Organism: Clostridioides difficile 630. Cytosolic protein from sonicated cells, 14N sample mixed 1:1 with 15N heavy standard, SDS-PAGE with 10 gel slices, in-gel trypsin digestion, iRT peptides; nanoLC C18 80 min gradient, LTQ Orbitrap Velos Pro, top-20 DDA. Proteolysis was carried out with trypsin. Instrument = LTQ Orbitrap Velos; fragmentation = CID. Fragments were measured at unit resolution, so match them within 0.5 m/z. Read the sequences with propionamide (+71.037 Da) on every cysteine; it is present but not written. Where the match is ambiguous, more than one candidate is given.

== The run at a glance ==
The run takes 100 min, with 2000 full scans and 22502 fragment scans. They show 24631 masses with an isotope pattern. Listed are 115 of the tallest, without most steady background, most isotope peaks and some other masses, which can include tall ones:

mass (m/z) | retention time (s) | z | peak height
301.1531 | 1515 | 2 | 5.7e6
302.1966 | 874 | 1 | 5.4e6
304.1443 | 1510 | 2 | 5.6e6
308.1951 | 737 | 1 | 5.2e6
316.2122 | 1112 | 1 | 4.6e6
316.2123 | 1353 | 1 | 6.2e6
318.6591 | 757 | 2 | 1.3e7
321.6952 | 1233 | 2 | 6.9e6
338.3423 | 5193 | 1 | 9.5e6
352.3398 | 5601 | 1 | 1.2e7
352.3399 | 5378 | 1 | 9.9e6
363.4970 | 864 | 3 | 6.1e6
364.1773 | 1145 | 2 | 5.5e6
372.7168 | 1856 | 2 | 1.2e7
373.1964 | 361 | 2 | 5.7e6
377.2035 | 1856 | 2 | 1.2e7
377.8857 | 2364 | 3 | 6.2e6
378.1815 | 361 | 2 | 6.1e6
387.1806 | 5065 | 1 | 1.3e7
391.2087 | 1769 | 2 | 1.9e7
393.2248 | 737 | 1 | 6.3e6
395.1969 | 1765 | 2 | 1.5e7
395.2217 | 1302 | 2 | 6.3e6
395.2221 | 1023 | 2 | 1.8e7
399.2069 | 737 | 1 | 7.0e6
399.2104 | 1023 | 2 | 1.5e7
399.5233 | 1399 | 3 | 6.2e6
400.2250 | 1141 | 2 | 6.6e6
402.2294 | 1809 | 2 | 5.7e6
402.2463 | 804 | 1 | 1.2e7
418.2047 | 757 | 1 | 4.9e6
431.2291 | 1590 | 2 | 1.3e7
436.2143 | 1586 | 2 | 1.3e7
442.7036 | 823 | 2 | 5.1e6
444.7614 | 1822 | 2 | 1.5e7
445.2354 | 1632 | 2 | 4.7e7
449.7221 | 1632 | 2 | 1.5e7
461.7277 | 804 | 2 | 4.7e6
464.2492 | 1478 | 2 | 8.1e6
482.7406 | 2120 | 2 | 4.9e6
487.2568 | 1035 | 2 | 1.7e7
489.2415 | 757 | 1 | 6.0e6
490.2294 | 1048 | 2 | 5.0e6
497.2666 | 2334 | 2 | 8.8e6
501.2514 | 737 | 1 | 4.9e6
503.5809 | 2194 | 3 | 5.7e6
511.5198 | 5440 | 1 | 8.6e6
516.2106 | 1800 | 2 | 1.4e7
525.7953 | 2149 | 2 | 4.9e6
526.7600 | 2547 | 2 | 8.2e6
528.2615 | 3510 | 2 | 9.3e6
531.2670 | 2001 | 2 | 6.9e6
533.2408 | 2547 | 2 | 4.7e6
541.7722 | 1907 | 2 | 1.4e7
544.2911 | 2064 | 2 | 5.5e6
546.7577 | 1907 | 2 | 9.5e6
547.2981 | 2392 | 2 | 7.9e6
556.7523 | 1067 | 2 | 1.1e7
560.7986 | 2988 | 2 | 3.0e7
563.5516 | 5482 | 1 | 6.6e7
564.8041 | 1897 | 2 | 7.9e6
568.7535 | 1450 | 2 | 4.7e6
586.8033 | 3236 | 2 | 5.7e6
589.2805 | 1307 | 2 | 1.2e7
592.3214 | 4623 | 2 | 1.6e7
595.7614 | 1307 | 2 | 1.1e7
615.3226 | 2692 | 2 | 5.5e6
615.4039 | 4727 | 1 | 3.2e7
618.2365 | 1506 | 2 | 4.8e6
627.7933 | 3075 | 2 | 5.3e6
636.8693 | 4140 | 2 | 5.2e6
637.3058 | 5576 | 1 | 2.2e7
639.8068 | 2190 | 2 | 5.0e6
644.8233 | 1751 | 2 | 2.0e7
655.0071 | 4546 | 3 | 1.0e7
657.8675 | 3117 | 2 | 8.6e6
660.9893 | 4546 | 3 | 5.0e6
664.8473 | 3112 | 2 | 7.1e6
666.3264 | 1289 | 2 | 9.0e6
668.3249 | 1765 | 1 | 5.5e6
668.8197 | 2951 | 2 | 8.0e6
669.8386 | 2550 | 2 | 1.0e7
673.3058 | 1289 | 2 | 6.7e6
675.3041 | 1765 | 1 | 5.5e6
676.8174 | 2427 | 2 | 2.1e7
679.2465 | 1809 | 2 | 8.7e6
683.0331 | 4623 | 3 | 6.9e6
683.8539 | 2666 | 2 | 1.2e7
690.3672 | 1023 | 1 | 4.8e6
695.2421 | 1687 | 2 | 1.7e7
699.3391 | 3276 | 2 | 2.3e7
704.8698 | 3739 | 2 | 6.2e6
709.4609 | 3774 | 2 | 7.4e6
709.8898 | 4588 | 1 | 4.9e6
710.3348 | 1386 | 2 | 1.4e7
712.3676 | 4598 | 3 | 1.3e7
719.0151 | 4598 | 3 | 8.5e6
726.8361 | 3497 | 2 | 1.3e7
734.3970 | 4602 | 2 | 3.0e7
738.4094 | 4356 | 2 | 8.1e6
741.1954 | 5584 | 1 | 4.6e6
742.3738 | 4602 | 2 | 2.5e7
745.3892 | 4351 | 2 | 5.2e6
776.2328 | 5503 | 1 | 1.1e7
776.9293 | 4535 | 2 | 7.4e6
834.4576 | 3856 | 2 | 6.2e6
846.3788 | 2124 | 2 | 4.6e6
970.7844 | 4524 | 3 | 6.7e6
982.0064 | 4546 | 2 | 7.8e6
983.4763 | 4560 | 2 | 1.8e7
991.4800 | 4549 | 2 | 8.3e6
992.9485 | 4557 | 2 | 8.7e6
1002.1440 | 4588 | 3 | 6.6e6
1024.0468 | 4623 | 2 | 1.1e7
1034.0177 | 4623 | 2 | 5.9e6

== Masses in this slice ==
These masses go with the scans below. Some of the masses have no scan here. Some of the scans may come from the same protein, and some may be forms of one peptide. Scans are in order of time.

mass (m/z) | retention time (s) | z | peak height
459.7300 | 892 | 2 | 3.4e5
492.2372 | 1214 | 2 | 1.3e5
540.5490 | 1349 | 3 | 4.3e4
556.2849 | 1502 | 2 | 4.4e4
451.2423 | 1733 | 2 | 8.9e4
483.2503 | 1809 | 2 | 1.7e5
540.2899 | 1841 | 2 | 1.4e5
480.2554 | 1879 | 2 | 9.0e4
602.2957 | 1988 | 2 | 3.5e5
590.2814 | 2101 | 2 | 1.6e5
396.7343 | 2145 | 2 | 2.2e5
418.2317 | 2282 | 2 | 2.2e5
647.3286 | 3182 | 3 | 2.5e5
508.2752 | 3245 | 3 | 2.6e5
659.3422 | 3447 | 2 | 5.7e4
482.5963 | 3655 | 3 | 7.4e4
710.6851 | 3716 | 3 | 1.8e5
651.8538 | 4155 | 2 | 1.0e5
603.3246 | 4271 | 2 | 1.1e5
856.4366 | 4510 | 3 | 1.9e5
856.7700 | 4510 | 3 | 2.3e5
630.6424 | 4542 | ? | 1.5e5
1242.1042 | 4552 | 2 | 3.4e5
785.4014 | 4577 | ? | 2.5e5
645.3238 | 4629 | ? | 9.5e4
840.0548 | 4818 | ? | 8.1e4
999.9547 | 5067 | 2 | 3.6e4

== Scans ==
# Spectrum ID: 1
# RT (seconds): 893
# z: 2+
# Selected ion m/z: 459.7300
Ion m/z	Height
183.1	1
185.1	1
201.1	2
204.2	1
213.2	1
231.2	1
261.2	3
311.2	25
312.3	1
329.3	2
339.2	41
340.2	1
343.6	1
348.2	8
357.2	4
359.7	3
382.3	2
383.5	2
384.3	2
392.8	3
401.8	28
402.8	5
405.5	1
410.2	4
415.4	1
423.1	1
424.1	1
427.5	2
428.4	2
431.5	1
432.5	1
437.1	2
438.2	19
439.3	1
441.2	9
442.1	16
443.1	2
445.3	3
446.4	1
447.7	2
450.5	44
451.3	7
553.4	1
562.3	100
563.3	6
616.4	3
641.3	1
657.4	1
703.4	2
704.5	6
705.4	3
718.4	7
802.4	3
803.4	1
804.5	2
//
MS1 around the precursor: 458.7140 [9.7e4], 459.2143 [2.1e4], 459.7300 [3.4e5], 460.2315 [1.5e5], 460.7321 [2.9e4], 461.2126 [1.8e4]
Fragment assignments: 261.2: y3, 348.2: y4, 562.3: y6, 718.4: y8, 359.7: y8++, 357.2: b4, 445.3: y5-H2O, 339.2: b4-H2O, 438.2: b5-H2O, 329.3: a4, 428.4: a5, 450.5: precursor-H2O++, 439.3: b5-H2O iso1, 563.3: y6 iso1
Best hit: EAGVVDSGGK
P(correct): 99%

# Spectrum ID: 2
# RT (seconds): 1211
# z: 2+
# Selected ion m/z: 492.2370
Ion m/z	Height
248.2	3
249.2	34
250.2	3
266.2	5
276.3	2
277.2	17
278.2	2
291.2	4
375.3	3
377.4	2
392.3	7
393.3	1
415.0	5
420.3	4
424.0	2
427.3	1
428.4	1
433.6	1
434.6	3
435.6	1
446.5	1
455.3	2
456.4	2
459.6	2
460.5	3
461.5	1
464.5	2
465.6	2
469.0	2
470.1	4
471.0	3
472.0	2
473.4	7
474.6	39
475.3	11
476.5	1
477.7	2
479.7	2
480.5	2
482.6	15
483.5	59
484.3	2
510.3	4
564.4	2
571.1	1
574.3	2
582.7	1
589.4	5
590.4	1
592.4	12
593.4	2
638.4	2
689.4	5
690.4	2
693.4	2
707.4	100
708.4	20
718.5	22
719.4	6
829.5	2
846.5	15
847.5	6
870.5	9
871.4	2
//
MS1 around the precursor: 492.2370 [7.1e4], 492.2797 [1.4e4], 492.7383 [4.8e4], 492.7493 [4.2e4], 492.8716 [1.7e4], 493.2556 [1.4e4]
Fragment assignments: 291.2: y3, 420.3: y4, 592.4: y6, 707.4: y7, 870.5: y8, 277.2: b2, 392.3: b3, 689.4: y7-H2O, 249.2: a2, 483.5: precursor-H2O++, 393.3: b3 iso1, 593.4: y6 iso1, 708.4: y7 iso1, 871.4: y8 iso1
Best hit: LYDTAESGK
P(correct): 99%

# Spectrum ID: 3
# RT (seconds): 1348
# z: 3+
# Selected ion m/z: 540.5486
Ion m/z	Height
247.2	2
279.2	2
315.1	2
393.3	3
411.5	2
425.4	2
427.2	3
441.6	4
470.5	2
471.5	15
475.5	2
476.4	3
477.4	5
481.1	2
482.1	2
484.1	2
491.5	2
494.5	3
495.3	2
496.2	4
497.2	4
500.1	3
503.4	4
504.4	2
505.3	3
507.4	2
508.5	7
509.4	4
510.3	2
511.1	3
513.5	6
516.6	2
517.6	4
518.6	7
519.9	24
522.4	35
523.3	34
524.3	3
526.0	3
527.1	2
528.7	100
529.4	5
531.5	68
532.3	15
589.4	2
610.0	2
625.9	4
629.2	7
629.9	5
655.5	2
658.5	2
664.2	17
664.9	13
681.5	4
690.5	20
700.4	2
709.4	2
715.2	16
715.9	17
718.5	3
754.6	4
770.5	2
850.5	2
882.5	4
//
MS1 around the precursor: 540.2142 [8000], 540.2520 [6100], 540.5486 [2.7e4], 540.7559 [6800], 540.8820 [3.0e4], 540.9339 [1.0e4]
Fragment assignments: no ion series assigned
Best hit: no confident match

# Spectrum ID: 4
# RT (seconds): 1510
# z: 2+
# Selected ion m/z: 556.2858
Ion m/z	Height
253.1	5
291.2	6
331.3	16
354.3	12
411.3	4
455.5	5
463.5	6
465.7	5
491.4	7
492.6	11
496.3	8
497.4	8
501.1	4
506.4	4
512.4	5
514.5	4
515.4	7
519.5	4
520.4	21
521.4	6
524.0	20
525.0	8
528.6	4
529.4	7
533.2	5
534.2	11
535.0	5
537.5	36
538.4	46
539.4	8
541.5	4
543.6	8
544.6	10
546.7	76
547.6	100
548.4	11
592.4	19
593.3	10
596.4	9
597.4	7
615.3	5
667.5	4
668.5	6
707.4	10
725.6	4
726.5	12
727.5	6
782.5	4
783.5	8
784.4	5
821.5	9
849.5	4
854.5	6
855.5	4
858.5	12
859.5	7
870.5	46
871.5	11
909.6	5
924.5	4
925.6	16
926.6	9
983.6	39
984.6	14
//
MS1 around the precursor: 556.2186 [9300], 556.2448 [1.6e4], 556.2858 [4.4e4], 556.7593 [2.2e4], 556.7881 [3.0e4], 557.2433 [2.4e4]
Against scan 2, the neutral mass is about 128.10 Da heavier. The peaks in common include scan 2's y3, y6, y7 and y8. Moved by the same mass: that scan's b3 to 520.4 (b4 here).
Fragment assignments: 291.2: y3, 491.4: y5, 592.4: y6, 707.4: y7, 354.3: y7++, 870.5: y8, 983.6: y9, 492.6: y9++, 520.4: b4, 821.5: b7, 547.6: precursor-H2O++, 521.4: b4 iso1, 871.5: y8 iso1, 984.6: y9 iso1
Best hit: KLYDTAESGK
P(correct): 99%

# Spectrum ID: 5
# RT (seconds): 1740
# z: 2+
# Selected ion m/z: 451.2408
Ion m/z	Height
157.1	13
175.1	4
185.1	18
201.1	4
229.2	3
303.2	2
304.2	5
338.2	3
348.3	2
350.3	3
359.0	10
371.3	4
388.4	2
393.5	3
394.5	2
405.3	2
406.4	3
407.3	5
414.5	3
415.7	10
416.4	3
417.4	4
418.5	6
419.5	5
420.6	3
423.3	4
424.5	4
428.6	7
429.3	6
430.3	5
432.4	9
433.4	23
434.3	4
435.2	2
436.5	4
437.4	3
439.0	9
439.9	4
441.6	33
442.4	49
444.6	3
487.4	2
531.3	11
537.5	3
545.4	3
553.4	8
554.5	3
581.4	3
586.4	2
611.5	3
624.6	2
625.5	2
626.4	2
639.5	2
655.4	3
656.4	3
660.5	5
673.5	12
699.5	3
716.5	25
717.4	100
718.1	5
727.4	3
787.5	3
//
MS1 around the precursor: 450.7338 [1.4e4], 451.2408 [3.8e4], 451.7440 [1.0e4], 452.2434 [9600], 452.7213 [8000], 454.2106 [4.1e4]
Fragment assignments: 175.1: y1, 304.2: y2, 417.4: y3, 531.3: y4, 660.5: y5, 717.4: y6, 415.7: y7++, 185.1: b2, 371.3: b4, 727.4: b7, 581.4: b6-NH3, 157.1: a2 or y1-H2O, 442.4: precursor-H2O++
Best hit: ALGENLER
P(correct): 99%

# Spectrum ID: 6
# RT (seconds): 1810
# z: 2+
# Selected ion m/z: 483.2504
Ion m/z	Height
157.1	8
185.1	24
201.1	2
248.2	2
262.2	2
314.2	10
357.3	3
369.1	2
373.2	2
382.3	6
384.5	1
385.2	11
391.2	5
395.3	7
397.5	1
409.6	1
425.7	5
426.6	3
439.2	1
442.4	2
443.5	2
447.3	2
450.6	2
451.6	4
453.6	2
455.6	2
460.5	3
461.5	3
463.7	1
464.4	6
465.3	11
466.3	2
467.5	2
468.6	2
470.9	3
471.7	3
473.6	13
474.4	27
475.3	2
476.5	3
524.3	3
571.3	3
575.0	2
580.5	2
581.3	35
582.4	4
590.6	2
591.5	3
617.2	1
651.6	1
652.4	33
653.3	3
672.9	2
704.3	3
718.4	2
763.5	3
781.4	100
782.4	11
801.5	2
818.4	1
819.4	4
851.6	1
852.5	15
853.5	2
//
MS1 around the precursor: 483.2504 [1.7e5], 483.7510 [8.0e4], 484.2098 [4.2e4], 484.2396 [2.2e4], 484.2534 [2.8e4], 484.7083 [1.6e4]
Fragment assignments: 395.3: y3, 524.3: y4, 581.3: y5, 652.4: y6, 781.4: y7, 391.2: y7++, 852.5: y8, 185.1: b2, 314.2: b3, 385.2: b4, 442.4: b5, 571.3: b6, 819.4: b8, 763.5: y7-H2O, 157.1: a2, 357.3: a4, 474.4: precursor-H2O++, 582.4: y5 iso1, 653.3: y6 iso1, 782.4: y7 iso1, 853.5: y8 iso1
Best hit: LAEAGEFTK
P(correct): 99%

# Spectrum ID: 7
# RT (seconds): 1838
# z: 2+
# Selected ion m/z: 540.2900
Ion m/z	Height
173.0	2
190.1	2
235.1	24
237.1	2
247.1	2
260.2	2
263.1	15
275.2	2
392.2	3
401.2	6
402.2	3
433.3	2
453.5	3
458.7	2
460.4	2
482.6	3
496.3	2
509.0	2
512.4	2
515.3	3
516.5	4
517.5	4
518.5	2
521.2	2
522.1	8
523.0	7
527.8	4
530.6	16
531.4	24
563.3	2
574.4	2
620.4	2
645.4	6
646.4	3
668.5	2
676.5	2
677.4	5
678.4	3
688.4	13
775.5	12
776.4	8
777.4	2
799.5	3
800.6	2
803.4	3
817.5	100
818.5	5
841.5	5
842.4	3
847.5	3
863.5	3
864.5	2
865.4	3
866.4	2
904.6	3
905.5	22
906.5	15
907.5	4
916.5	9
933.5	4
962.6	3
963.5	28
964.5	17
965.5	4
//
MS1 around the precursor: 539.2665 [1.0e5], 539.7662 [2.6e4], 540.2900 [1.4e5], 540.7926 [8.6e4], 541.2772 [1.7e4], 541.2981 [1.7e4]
Fragment assignments: 260.2: y2, 460.4: y4, 574.4: y5, 688.4: y6, 817.5: y7, 916.5: y8, 263.1: b2, 392.2: b3, 933.5: b8, 799.5: y7-H2O, 803.4: b7-NH3, 235.1: a2, 905.5: a8, 531.4: precursor-H2O++, 818.5: y7 iso1
Best hit: YVENNSIIK
P(correct): 99%

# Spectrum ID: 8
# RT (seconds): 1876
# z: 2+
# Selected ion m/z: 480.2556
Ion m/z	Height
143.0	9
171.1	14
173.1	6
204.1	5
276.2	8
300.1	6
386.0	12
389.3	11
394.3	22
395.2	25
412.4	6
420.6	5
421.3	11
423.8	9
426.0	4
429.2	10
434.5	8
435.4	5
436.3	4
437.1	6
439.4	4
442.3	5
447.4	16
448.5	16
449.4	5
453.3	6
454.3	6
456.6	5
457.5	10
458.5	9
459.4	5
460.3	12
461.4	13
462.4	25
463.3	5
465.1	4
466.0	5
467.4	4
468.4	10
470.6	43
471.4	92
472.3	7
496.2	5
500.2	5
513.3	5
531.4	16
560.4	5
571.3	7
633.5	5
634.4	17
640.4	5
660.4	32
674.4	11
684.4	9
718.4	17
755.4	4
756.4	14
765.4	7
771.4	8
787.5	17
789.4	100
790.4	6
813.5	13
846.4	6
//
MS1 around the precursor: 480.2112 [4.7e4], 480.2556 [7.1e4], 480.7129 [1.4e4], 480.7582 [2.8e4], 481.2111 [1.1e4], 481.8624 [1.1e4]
Fragment assignments: 276.2: y2, 389.3: y3, 460.3: y4, 531.4: y5, 660.4: y6, 789.4: y7, 395.2: y7++, 171.1: b2, 300.1: b3, 429.2: b4, 500.2: b5, 571.3: b6, 684.4: b7, 813.5: b8, 442.3: y4-H2O, 513.3: y5-H2O, 771.4: y7-H2O, 143.0: a2, 471.4: precursor-H2O++, 790.4: y7 iso1
Best hit: GIEEAAIEK
P(correct): 99%

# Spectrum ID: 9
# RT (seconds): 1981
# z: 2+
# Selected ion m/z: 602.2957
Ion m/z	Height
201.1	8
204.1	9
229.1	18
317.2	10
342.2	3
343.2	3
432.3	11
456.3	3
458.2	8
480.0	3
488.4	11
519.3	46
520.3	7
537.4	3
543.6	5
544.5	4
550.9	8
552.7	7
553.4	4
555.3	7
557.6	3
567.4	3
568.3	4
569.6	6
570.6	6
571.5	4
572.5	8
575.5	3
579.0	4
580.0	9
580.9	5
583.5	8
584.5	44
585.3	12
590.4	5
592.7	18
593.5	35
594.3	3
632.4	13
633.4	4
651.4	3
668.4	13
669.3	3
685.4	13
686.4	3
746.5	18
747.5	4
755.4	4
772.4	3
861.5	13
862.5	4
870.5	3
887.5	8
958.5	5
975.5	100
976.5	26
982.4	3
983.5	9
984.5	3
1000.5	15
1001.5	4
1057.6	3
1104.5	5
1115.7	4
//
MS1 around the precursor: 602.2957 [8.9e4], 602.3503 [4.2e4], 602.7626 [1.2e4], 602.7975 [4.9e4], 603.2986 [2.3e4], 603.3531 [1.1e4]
Fragment assignments: 204.1: y2, 317.2: y3, 432.3: y4, 519.3: y5, 632.4: y6, 746.5: y7, 861.5: y8, 975.5: y9, 488.4: y9++, 1104.5: y10, 229.1: b2, 343.2: b3, 458.2: b4, 685.4: b6, 772.4: b7, 887.5: b8, 1000.5: b9, 1057.6: b10, 958.5: y9-NH3, 555.3: b5-NH3, 668.4: b6-NH3, 755.4: b7-NH3, 870.5: b8-NH3, 982.4: b9-H2O, 983.5: b9-NH3, 201.1: a2, 593.5: precursor-H2O++, 520.3: y5 iso1, 633.4: y6 iso1, 669.3: b6-NH3 iso1, 686.4: b6 iso1, 747.5: y7 iso1, 862.5: y8 iso1, 976.5: y9 iso1, 984.5: b9-NH3 iso1, 1001.5: b9 iso1
Best hit: VENDNISDIGK
P(correct): 99%

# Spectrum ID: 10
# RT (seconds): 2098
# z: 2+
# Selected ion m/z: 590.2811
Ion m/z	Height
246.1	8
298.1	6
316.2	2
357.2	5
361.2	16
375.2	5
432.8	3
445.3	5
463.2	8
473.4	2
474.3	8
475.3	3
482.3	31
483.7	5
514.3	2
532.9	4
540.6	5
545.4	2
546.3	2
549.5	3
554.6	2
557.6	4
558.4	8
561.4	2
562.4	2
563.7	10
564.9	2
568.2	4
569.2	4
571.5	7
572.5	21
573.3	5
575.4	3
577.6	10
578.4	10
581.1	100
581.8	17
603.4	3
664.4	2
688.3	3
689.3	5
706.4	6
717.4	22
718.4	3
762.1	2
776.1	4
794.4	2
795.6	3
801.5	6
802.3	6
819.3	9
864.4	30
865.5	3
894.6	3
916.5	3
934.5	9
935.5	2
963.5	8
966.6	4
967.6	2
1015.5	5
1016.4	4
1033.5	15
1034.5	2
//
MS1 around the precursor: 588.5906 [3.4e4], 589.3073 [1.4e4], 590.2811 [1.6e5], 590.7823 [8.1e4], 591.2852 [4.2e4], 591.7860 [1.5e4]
Fragment assignments: 246.1: y2, 361.2: y3, 474.3: y4, 603.4: y5, 717.4: y6, 864.4: y7, 963.5: y8, 482.3: y8++, 316.2: b3, 463.2: b4, 706.4: b6, 819.3: b7, 934.5: b8, 1033.5: b9, 298.1: b3-H2O, 688.3: b6-H2O, 689.3: b6-NH3, 802.3: b7-NH3, 1015.5: b9-H2O, 581.1: precursor-H2O++, 475.3: y4 iso1, 718.4: y6 iso1, 865.5: y7 iso1, 935.5: b8 iso1, 1034.5: b9 iso1
Best hit: DTVM(ox)NEIDVK
P(correct): 99%

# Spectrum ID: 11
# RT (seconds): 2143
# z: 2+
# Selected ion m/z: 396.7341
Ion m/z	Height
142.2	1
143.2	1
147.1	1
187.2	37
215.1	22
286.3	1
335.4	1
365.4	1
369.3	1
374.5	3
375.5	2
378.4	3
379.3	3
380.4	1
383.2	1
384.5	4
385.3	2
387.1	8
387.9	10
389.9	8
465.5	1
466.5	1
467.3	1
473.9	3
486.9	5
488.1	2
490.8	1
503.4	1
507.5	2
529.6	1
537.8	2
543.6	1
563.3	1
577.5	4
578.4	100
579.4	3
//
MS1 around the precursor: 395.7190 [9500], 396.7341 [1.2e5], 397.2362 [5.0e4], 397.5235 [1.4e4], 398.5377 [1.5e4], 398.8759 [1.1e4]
Fragment assignments: 578.4: y5, 215.1: b2, 187.2: a2, 387.9: precursor-H2O++, 579.4: y5 iso1
Best hit: TIANFVK
P(correct): 70%
Lower-ranked matches: something unlisted [30%]

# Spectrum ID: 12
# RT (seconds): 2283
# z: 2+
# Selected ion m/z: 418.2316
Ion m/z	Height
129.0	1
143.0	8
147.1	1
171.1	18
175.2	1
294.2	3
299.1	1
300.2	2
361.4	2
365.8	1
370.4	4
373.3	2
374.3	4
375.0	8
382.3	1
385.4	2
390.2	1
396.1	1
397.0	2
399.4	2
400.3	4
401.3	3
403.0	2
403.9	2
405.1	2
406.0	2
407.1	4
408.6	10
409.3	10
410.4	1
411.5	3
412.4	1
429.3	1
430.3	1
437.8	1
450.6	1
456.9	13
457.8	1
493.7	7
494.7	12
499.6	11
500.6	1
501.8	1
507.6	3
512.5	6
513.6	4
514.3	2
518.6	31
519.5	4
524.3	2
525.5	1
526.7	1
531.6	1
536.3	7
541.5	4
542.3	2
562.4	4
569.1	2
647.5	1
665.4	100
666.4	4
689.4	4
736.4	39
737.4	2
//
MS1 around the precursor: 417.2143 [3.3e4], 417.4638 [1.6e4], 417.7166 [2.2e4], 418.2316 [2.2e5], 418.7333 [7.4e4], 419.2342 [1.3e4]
Fragment assignments: 294.2: y2, 536.3: y4, 665.4: y5, 736.4: y6, 171.1: b2, 300.2: b3, 542.3: b5, 689.4: b6, 143.0: a2, 409.3: precursor-H2O++, 666.4: y5 iso1, 737.4: y6 iso1
Best hit: VAEEIFK
P(correct): 99%

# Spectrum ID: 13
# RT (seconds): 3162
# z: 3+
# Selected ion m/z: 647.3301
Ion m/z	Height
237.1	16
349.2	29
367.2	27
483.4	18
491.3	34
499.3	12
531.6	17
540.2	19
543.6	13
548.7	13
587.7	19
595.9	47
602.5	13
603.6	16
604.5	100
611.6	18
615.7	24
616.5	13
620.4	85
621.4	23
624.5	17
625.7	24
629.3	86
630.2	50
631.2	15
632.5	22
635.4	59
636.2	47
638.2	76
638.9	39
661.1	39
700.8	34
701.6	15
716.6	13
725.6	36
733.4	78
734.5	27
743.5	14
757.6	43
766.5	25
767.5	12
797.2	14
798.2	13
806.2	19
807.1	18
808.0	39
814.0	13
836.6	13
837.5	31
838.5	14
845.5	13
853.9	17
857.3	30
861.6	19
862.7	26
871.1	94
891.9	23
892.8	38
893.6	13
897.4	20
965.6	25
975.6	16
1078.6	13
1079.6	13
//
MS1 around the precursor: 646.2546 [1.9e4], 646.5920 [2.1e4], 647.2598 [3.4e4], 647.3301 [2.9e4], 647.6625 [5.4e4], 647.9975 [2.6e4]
Fragment assignments: 491.3: y5, 620.4: y6, 733.4: y7, 861.6: y8, 975.6: y9, 806.2: y15++, 862.7: y16++, 766.5: b7, 837.5: b8, 965.6: b9, 483.4: b9++, 540.2: b10++, 604.5: b11++, 661.1: b12++, 725.6: b13++, 897.4: b17++, 621.4: y6 iso1, 734.5: y7 iso1, 767.5: b7 iso1, 838.5: b8 iso1
Best hit: TDIAHEVAQNQLEGSLSK
P(correct): 99%

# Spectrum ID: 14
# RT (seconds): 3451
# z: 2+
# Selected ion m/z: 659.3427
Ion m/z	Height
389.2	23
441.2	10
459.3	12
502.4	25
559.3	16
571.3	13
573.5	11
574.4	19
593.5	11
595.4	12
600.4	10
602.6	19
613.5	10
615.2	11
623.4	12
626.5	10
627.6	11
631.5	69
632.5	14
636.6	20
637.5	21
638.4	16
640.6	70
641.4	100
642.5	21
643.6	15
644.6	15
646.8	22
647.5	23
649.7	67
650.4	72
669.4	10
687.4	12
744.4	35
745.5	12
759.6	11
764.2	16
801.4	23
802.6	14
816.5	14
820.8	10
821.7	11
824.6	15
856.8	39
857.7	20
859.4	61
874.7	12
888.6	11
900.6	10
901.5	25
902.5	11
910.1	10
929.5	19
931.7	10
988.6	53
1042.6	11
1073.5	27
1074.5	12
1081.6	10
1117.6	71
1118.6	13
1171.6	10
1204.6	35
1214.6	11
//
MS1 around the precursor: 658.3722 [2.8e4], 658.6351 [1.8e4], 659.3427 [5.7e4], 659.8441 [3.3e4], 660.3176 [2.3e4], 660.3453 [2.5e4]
Fragment assignments: 389.2: y3, 502.4: y4, 631.5: y5, 744.4: y6, 859.4: y7, 988.6: y8, 1117.6: y9, 559.3: y9++, 1204.6: y10, 459.3: b4, 574.4: b5, 687.4: b6, 816.5: b7, 929.5: b8, 1042.6: b9, 1171.6: b10, 441.2: b4-H2O, 669.4: b6-H2O, 650.4: precursor-H2O++, 632.5: y5 iso1, 745.5: y6 iso1, 1118.6: y9 iso1
Best hit: LSEEDIEILEK
P(correct): 99%

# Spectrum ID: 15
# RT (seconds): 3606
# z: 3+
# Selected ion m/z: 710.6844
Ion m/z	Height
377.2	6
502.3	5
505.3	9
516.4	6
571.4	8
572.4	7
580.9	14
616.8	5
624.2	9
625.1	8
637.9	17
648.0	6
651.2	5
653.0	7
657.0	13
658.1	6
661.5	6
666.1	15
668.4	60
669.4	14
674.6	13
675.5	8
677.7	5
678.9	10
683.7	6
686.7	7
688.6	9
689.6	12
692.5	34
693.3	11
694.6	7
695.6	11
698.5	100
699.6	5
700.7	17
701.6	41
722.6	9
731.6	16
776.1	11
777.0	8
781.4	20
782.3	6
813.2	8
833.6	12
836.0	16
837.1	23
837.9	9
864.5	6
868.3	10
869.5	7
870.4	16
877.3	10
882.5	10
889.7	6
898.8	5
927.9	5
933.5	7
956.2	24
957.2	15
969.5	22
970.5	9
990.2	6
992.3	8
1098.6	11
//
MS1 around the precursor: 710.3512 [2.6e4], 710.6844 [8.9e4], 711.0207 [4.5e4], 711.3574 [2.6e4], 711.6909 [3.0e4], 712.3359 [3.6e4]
Fragment assignments: no ion series assigned
Best hit: no peptide assigned

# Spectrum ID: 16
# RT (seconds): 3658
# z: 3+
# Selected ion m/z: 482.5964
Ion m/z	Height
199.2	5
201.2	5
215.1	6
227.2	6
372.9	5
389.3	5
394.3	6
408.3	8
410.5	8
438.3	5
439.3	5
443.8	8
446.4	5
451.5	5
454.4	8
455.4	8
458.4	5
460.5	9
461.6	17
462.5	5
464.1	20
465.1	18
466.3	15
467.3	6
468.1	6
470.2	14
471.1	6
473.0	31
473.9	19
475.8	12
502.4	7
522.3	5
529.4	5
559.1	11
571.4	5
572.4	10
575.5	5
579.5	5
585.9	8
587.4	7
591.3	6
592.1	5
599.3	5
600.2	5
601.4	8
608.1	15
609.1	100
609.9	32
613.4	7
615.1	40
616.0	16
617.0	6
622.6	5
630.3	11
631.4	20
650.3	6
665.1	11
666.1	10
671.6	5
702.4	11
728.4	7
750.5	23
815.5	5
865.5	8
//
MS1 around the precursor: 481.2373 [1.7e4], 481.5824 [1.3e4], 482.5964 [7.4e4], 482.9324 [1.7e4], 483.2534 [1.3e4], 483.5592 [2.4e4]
Relative to scan 14, this peptide measures about 128.10 Da heavier. The peaks in common include that scan's y3, y4 and y5. Shifted by that mass: that scan's b4 to 587.4 (b5 here), b5 to 702.4 (b6 here), b6 to 815.5 (b7 here).
Fragment assignments: 389.3: y3, 502.4: y4, 631.4: y5, 372.9: y6++, 587.4: b5, 702.4: b6, 815.5: b7, 408.3: b7++, 473.0: b8++, 529.4: b9++, 585.9: b10++
Best hit: KLSEEDIEILEK
P(correct): 99%

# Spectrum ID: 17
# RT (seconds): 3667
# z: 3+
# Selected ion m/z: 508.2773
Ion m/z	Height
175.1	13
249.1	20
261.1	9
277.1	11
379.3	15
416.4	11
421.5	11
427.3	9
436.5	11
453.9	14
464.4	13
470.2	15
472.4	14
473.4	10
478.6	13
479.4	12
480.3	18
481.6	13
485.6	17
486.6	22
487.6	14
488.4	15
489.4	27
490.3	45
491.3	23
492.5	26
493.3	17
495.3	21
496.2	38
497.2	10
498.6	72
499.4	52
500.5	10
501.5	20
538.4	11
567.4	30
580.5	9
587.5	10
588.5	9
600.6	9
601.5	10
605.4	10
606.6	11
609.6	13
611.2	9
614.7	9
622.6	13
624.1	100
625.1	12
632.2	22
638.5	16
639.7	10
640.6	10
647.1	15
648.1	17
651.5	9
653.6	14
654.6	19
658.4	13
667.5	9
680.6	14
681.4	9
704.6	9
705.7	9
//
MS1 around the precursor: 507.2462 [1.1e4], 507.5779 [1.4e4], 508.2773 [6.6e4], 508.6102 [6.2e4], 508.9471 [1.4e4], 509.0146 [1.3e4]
Fragment assignments: no ion series assigned
Best hit: unknown

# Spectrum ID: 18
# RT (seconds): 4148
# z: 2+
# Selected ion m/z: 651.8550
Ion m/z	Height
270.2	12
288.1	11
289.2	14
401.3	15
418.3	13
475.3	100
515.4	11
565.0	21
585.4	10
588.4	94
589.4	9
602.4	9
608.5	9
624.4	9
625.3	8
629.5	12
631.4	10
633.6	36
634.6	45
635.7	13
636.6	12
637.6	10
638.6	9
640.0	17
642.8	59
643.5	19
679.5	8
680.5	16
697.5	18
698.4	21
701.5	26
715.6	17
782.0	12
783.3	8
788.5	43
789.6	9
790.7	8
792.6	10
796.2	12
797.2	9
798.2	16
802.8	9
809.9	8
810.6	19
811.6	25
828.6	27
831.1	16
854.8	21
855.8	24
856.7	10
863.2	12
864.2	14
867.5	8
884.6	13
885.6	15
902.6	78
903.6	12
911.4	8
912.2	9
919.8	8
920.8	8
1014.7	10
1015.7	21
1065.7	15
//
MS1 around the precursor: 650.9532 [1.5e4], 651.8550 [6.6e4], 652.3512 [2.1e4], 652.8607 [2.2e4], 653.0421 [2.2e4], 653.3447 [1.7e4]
Fragment assignments: 289.2: y2, 418.3: y3, 475.3: y4, 588.4: y5, 701.5: y6, 788.5: y7, 902.6: y8, 1015.7: y9, 565.0: y10++, 608.5: y11++, 401.3: b4, 515.4: b5, 602.4: b6, 715.6: b7, 828.6: b8, 885.6: b9, 1014.7: b10, 270.2: b3-H2O, 585.4: b6-NH3, 697.5: b7-H2O, 698.4: b7-NH3, 810.6: b8-H2O, 811.6: b8-NH3, 867.5: b9-H2O, 642.8: precursor-H2O++, 589.4: y5 iso1, 789.6: y7 iso1, 903.6: y8 iso1
Best hit: SSLLNSILGENR
P(correct): 99%

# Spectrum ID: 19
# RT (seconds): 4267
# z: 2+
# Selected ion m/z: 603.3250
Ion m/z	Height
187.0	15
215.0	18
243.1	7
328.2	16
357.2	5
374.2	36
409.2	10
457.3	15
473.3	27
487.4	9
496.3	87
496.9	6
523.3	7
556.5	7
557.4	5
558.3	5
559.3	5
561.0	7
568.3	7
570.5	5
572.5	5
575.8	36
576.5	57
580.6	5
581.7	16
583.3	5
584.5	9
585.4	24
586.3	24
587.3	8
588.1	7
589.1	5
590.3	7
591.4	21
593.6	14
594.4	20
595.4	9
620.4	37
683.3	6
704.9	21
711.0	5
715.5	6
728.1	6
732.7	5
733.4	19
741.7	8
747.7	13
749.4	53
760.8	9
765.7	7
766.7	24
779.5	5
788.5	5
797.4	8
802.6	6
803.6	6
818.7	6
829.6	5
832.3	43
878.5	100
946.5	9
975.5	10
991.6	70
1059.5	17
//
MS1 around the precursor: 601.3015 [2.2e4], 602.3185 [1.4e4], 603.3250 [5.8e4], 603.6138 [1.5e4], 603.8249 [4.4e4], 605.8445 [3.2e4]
Fragment assignments: 374.2: y3, 473.3: y4, 620.4: y5, 749.4: y6, 878.5: y7, 991.6: y8, 496.3: y8++, 215.0: b2, 328.2: b3, 457.3: b4, 586.3: b5, 733.4: b6, 832.3: b7, 946.5: b8, 1059.5: b9, 243.1: y2-NH3, 357.2: y3-NH3, 487.4: y8-H2O++, 568.3: b5-H2O, 715.5: b6-H2O, 187.0: a2, 558.3: a5, 594.4: precursor-H2O++, 587.3: b5 iso1
Best hit: DVIEEFVNIK
P(correct): 99%

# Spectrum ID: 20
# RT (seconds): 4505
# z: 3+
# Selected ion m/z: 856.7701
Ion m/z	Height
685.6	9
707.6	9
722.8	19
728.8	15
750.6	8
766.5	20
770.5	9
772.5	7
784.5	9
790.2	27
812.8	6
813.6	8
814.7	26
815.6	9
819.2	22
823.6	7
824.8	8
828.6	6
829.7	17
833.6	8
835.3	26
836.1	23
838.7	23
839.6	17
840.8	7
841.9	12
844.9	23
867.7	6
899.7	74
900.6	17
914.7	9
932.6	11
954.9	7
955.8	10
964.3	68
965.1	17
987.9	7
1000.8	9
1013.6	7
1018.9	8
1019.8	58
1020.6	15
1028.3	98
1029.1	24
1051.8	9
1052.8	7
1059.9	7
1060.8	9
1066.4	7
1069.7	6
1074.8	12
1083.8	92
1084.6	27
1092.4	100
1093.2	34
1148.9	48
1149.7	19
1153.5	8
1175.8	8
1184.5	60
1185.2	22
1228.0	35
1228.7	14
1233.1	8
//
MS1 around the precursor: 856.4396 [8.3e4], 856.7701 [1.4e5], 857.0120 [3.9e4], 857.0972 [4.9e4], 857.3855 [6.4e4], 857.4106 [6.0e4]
Fragment assignments: 772.5: y6, 1013.6: y8, 685.6: y11++, 814.7: y13++, 899.7: y15++, 964.3: y16++, 1028.3: y17++, 1092.4: y18++, 1148.9: y19++, 1184.5: y20++, 1228.0: y21++, 770.5: b7, 1069.7: b10, 841.9: b15++
Best hit: ISALQQEGIEELQDKIESM(ox)VYK selected as M+1
P(correct): 85%
Lower-ranked matches: ISALQQEGIEELQ(deam)DKIESM(ox)VYK [10%]
Either deamidation, or the instrument picked a heavier isotope.

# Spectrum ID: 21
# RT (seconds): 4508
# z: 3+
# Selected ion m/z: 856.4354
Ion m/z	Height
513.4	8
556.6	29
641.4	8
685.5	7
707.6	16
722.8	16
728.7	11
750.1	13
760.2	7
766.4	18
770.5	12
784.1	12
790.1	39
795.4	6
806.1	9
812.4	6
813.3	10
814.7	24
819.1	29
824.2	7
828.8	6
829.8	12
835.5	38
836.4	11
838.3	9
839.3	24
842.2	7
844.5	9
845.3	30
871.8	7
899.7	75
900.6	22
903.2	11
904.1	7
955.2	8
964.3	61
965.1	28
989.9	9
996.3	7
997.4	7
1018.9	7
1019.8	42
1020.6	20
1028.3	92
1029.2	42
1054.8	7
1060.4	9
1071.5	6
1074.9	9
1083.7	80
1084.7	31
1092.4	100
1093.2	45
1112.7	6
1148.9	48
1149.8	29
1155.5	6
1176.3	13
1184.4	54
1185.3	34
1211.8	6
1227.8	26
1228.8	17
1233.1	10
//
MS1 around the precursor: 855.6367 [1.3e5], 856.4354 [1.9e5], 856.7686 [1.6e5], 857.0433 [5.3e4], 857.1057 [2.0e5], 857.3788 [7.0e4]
Fragment assignments: 685.5: y11++, 750.1: y12++, 814.7: y13++, 899.7: y15++, 964.3: y16++, 1028.3: y17++, 1092.4: y18++, 728.7: y18+++, 1148.9: y19++, 1184.4: y20++, 790.1: y20+++, 1227.8: y21++, 513.4: b5, 641.4: b6, 770.5: b7, 842.2: b15++
Best hit: ISALQQEGIEELQDKIESM(ox)VYK
P(correct): 99%

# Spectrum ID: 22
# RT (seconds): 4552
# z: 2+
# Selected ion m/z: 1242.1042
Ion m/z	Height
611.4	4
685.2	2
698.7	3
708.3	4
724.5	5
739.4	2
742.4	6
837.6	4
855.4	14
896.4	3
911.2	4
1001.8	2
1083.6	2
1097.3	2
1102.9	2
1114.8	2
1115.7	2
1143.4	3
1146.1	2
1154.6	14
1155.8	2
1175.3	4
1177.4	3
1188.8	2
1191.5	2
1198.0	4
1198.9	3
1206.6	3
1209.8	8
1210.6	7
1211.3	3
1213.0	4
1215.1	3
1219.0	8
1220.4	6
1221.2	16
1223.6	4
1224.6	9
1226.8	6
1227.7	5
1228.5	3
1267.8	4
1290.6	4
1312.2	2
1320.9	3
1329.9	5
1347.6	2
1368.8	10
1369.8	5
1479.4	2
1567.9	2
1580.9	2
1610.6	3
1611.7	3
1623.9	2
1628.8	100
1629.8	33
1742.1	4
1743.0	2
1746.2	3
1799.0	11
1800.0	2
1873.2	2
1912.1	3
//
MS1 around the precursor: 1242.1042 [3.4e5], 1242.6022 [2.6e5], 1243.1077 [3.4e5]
Fragment assignments: 611.4: y5, 739.4: y7, 1154.6: y11, 1267.8: y12, 1368.8: y13, 1628.8: y15, 1799.0: y17, 1912.1: y18, 742.4: b7, 855.4: b8, 1115.7: b10, 1329.9: b12, 724.5: b7-H2O, 1369.8: y13 iso1, 1800.0: y17 iso1
Best hit: EALEELGLPYTINEGDGAFYGPK
P(correct): 99%

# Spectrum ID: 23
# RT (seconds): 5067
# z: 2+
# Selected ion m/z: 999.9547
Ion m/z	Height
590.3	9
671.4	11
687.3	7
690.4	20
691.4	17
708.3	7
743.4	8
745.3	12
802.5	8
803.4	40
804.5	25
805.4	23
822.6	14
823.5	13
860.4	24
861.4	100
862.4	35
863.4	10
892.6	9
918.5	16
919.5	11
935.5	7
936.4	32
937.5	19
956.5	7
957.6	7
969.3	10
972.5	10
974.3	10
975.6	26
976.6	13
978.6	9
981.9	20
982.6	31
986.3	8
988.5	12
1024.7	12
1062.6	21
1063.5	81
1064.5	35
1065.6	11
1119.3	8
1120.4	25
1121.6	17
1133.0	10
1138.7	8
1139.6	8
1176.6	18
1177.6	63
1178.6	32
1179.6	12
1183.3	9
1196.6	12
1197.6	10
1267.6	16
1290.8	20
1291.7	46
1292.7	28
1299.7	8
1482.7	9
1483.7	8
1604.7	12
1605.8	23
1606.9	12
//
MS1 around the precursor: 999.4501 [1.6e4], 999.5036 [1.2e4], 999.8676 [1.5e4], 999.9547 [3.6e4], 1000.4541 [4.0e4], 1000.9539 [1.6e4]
Fragment assignments: no ion series assigned
Best hit: unknown

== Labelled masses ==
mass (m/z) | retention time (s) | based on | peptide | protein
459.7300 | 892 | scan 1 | EAGVVDSGGK | Phosphatase (Q182P9)
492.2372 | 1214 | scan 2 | LYDTAESGK | mnmE
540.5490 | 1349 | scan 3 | unassigned | -
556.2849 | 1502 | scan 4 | KLYDTAESGK | mnmE
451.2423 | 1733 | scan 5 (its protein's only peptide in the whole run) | ALGENLER | RNA methyltransferase (Q189A0) (rests on one peptide)
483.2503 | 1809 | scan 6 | LAEAGEFTK | mnmE
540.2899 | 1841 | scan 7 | YVENNSIIK | mnmE
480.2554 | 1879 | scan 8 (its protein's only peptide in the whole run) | GIEEAAIEK | Recombinase Tn1549-like, CTn2-Orf34 (Q188M4) (rests on one peptide)
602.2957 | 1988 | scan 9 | VENDNISDIGK | Phosphatase (Q182P9)
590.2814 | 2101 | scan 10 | DTVM(ox)NEIDVK | Phosphatase (Q182P9)
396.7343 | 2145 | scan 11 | TIANFVK (uncertain) | pgk, if the peptide is right
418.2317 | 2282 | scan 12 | VAEEIFK | mnmE
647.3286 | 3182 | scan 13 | TDIAHEVAQNQLEGSLSK | mnmE
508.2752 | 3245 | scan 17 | unassigned | -
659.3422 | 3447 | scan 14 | LSEEDIEILEK | mnmE
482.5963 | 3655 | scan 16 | KLSEEDIEILEK | mnmE
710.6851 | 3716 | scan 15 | unassigned | -
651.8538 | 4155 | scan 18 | SSLLNSILGENR | mnmE
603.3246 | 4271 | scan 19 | DVIEEFVNIK | mnmE
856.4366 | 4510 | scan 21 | ISALQQEGIEELQDKIESM(ox)VYK | mnmE
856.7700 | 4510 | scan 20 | ISALQQEGIEELQDKIESM(ox)VYK selected as M+1 | mnmE
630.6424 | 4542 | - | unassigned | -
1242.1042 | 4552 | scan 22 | EALEELGLPYTINEGDGAFYGPK | thrS
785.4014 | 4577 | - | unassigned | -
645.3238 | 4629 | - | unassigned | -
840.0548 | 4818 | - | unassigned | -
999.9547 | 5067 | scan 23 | unassigned | -

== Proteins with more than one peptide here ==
- Scans 1, 9 and 10: 3 peptides of Phosphatase (CD630_25610, Q182P9). These scans cover residues 59-69, 180-189 and 454-463 of its 547 residues.
- Scans 2, 4, 6, 7, 12, 13, 14, 16, 18, 19, 20 and 21: 11 peptides of tRNA modification GTPase MnmE (mnmE, Q181S7). These scans cover residues 32-38, 110-118, 142-159, 207-216, 235-246, 258-267, 313-324 and 351-381 of its 459 residues.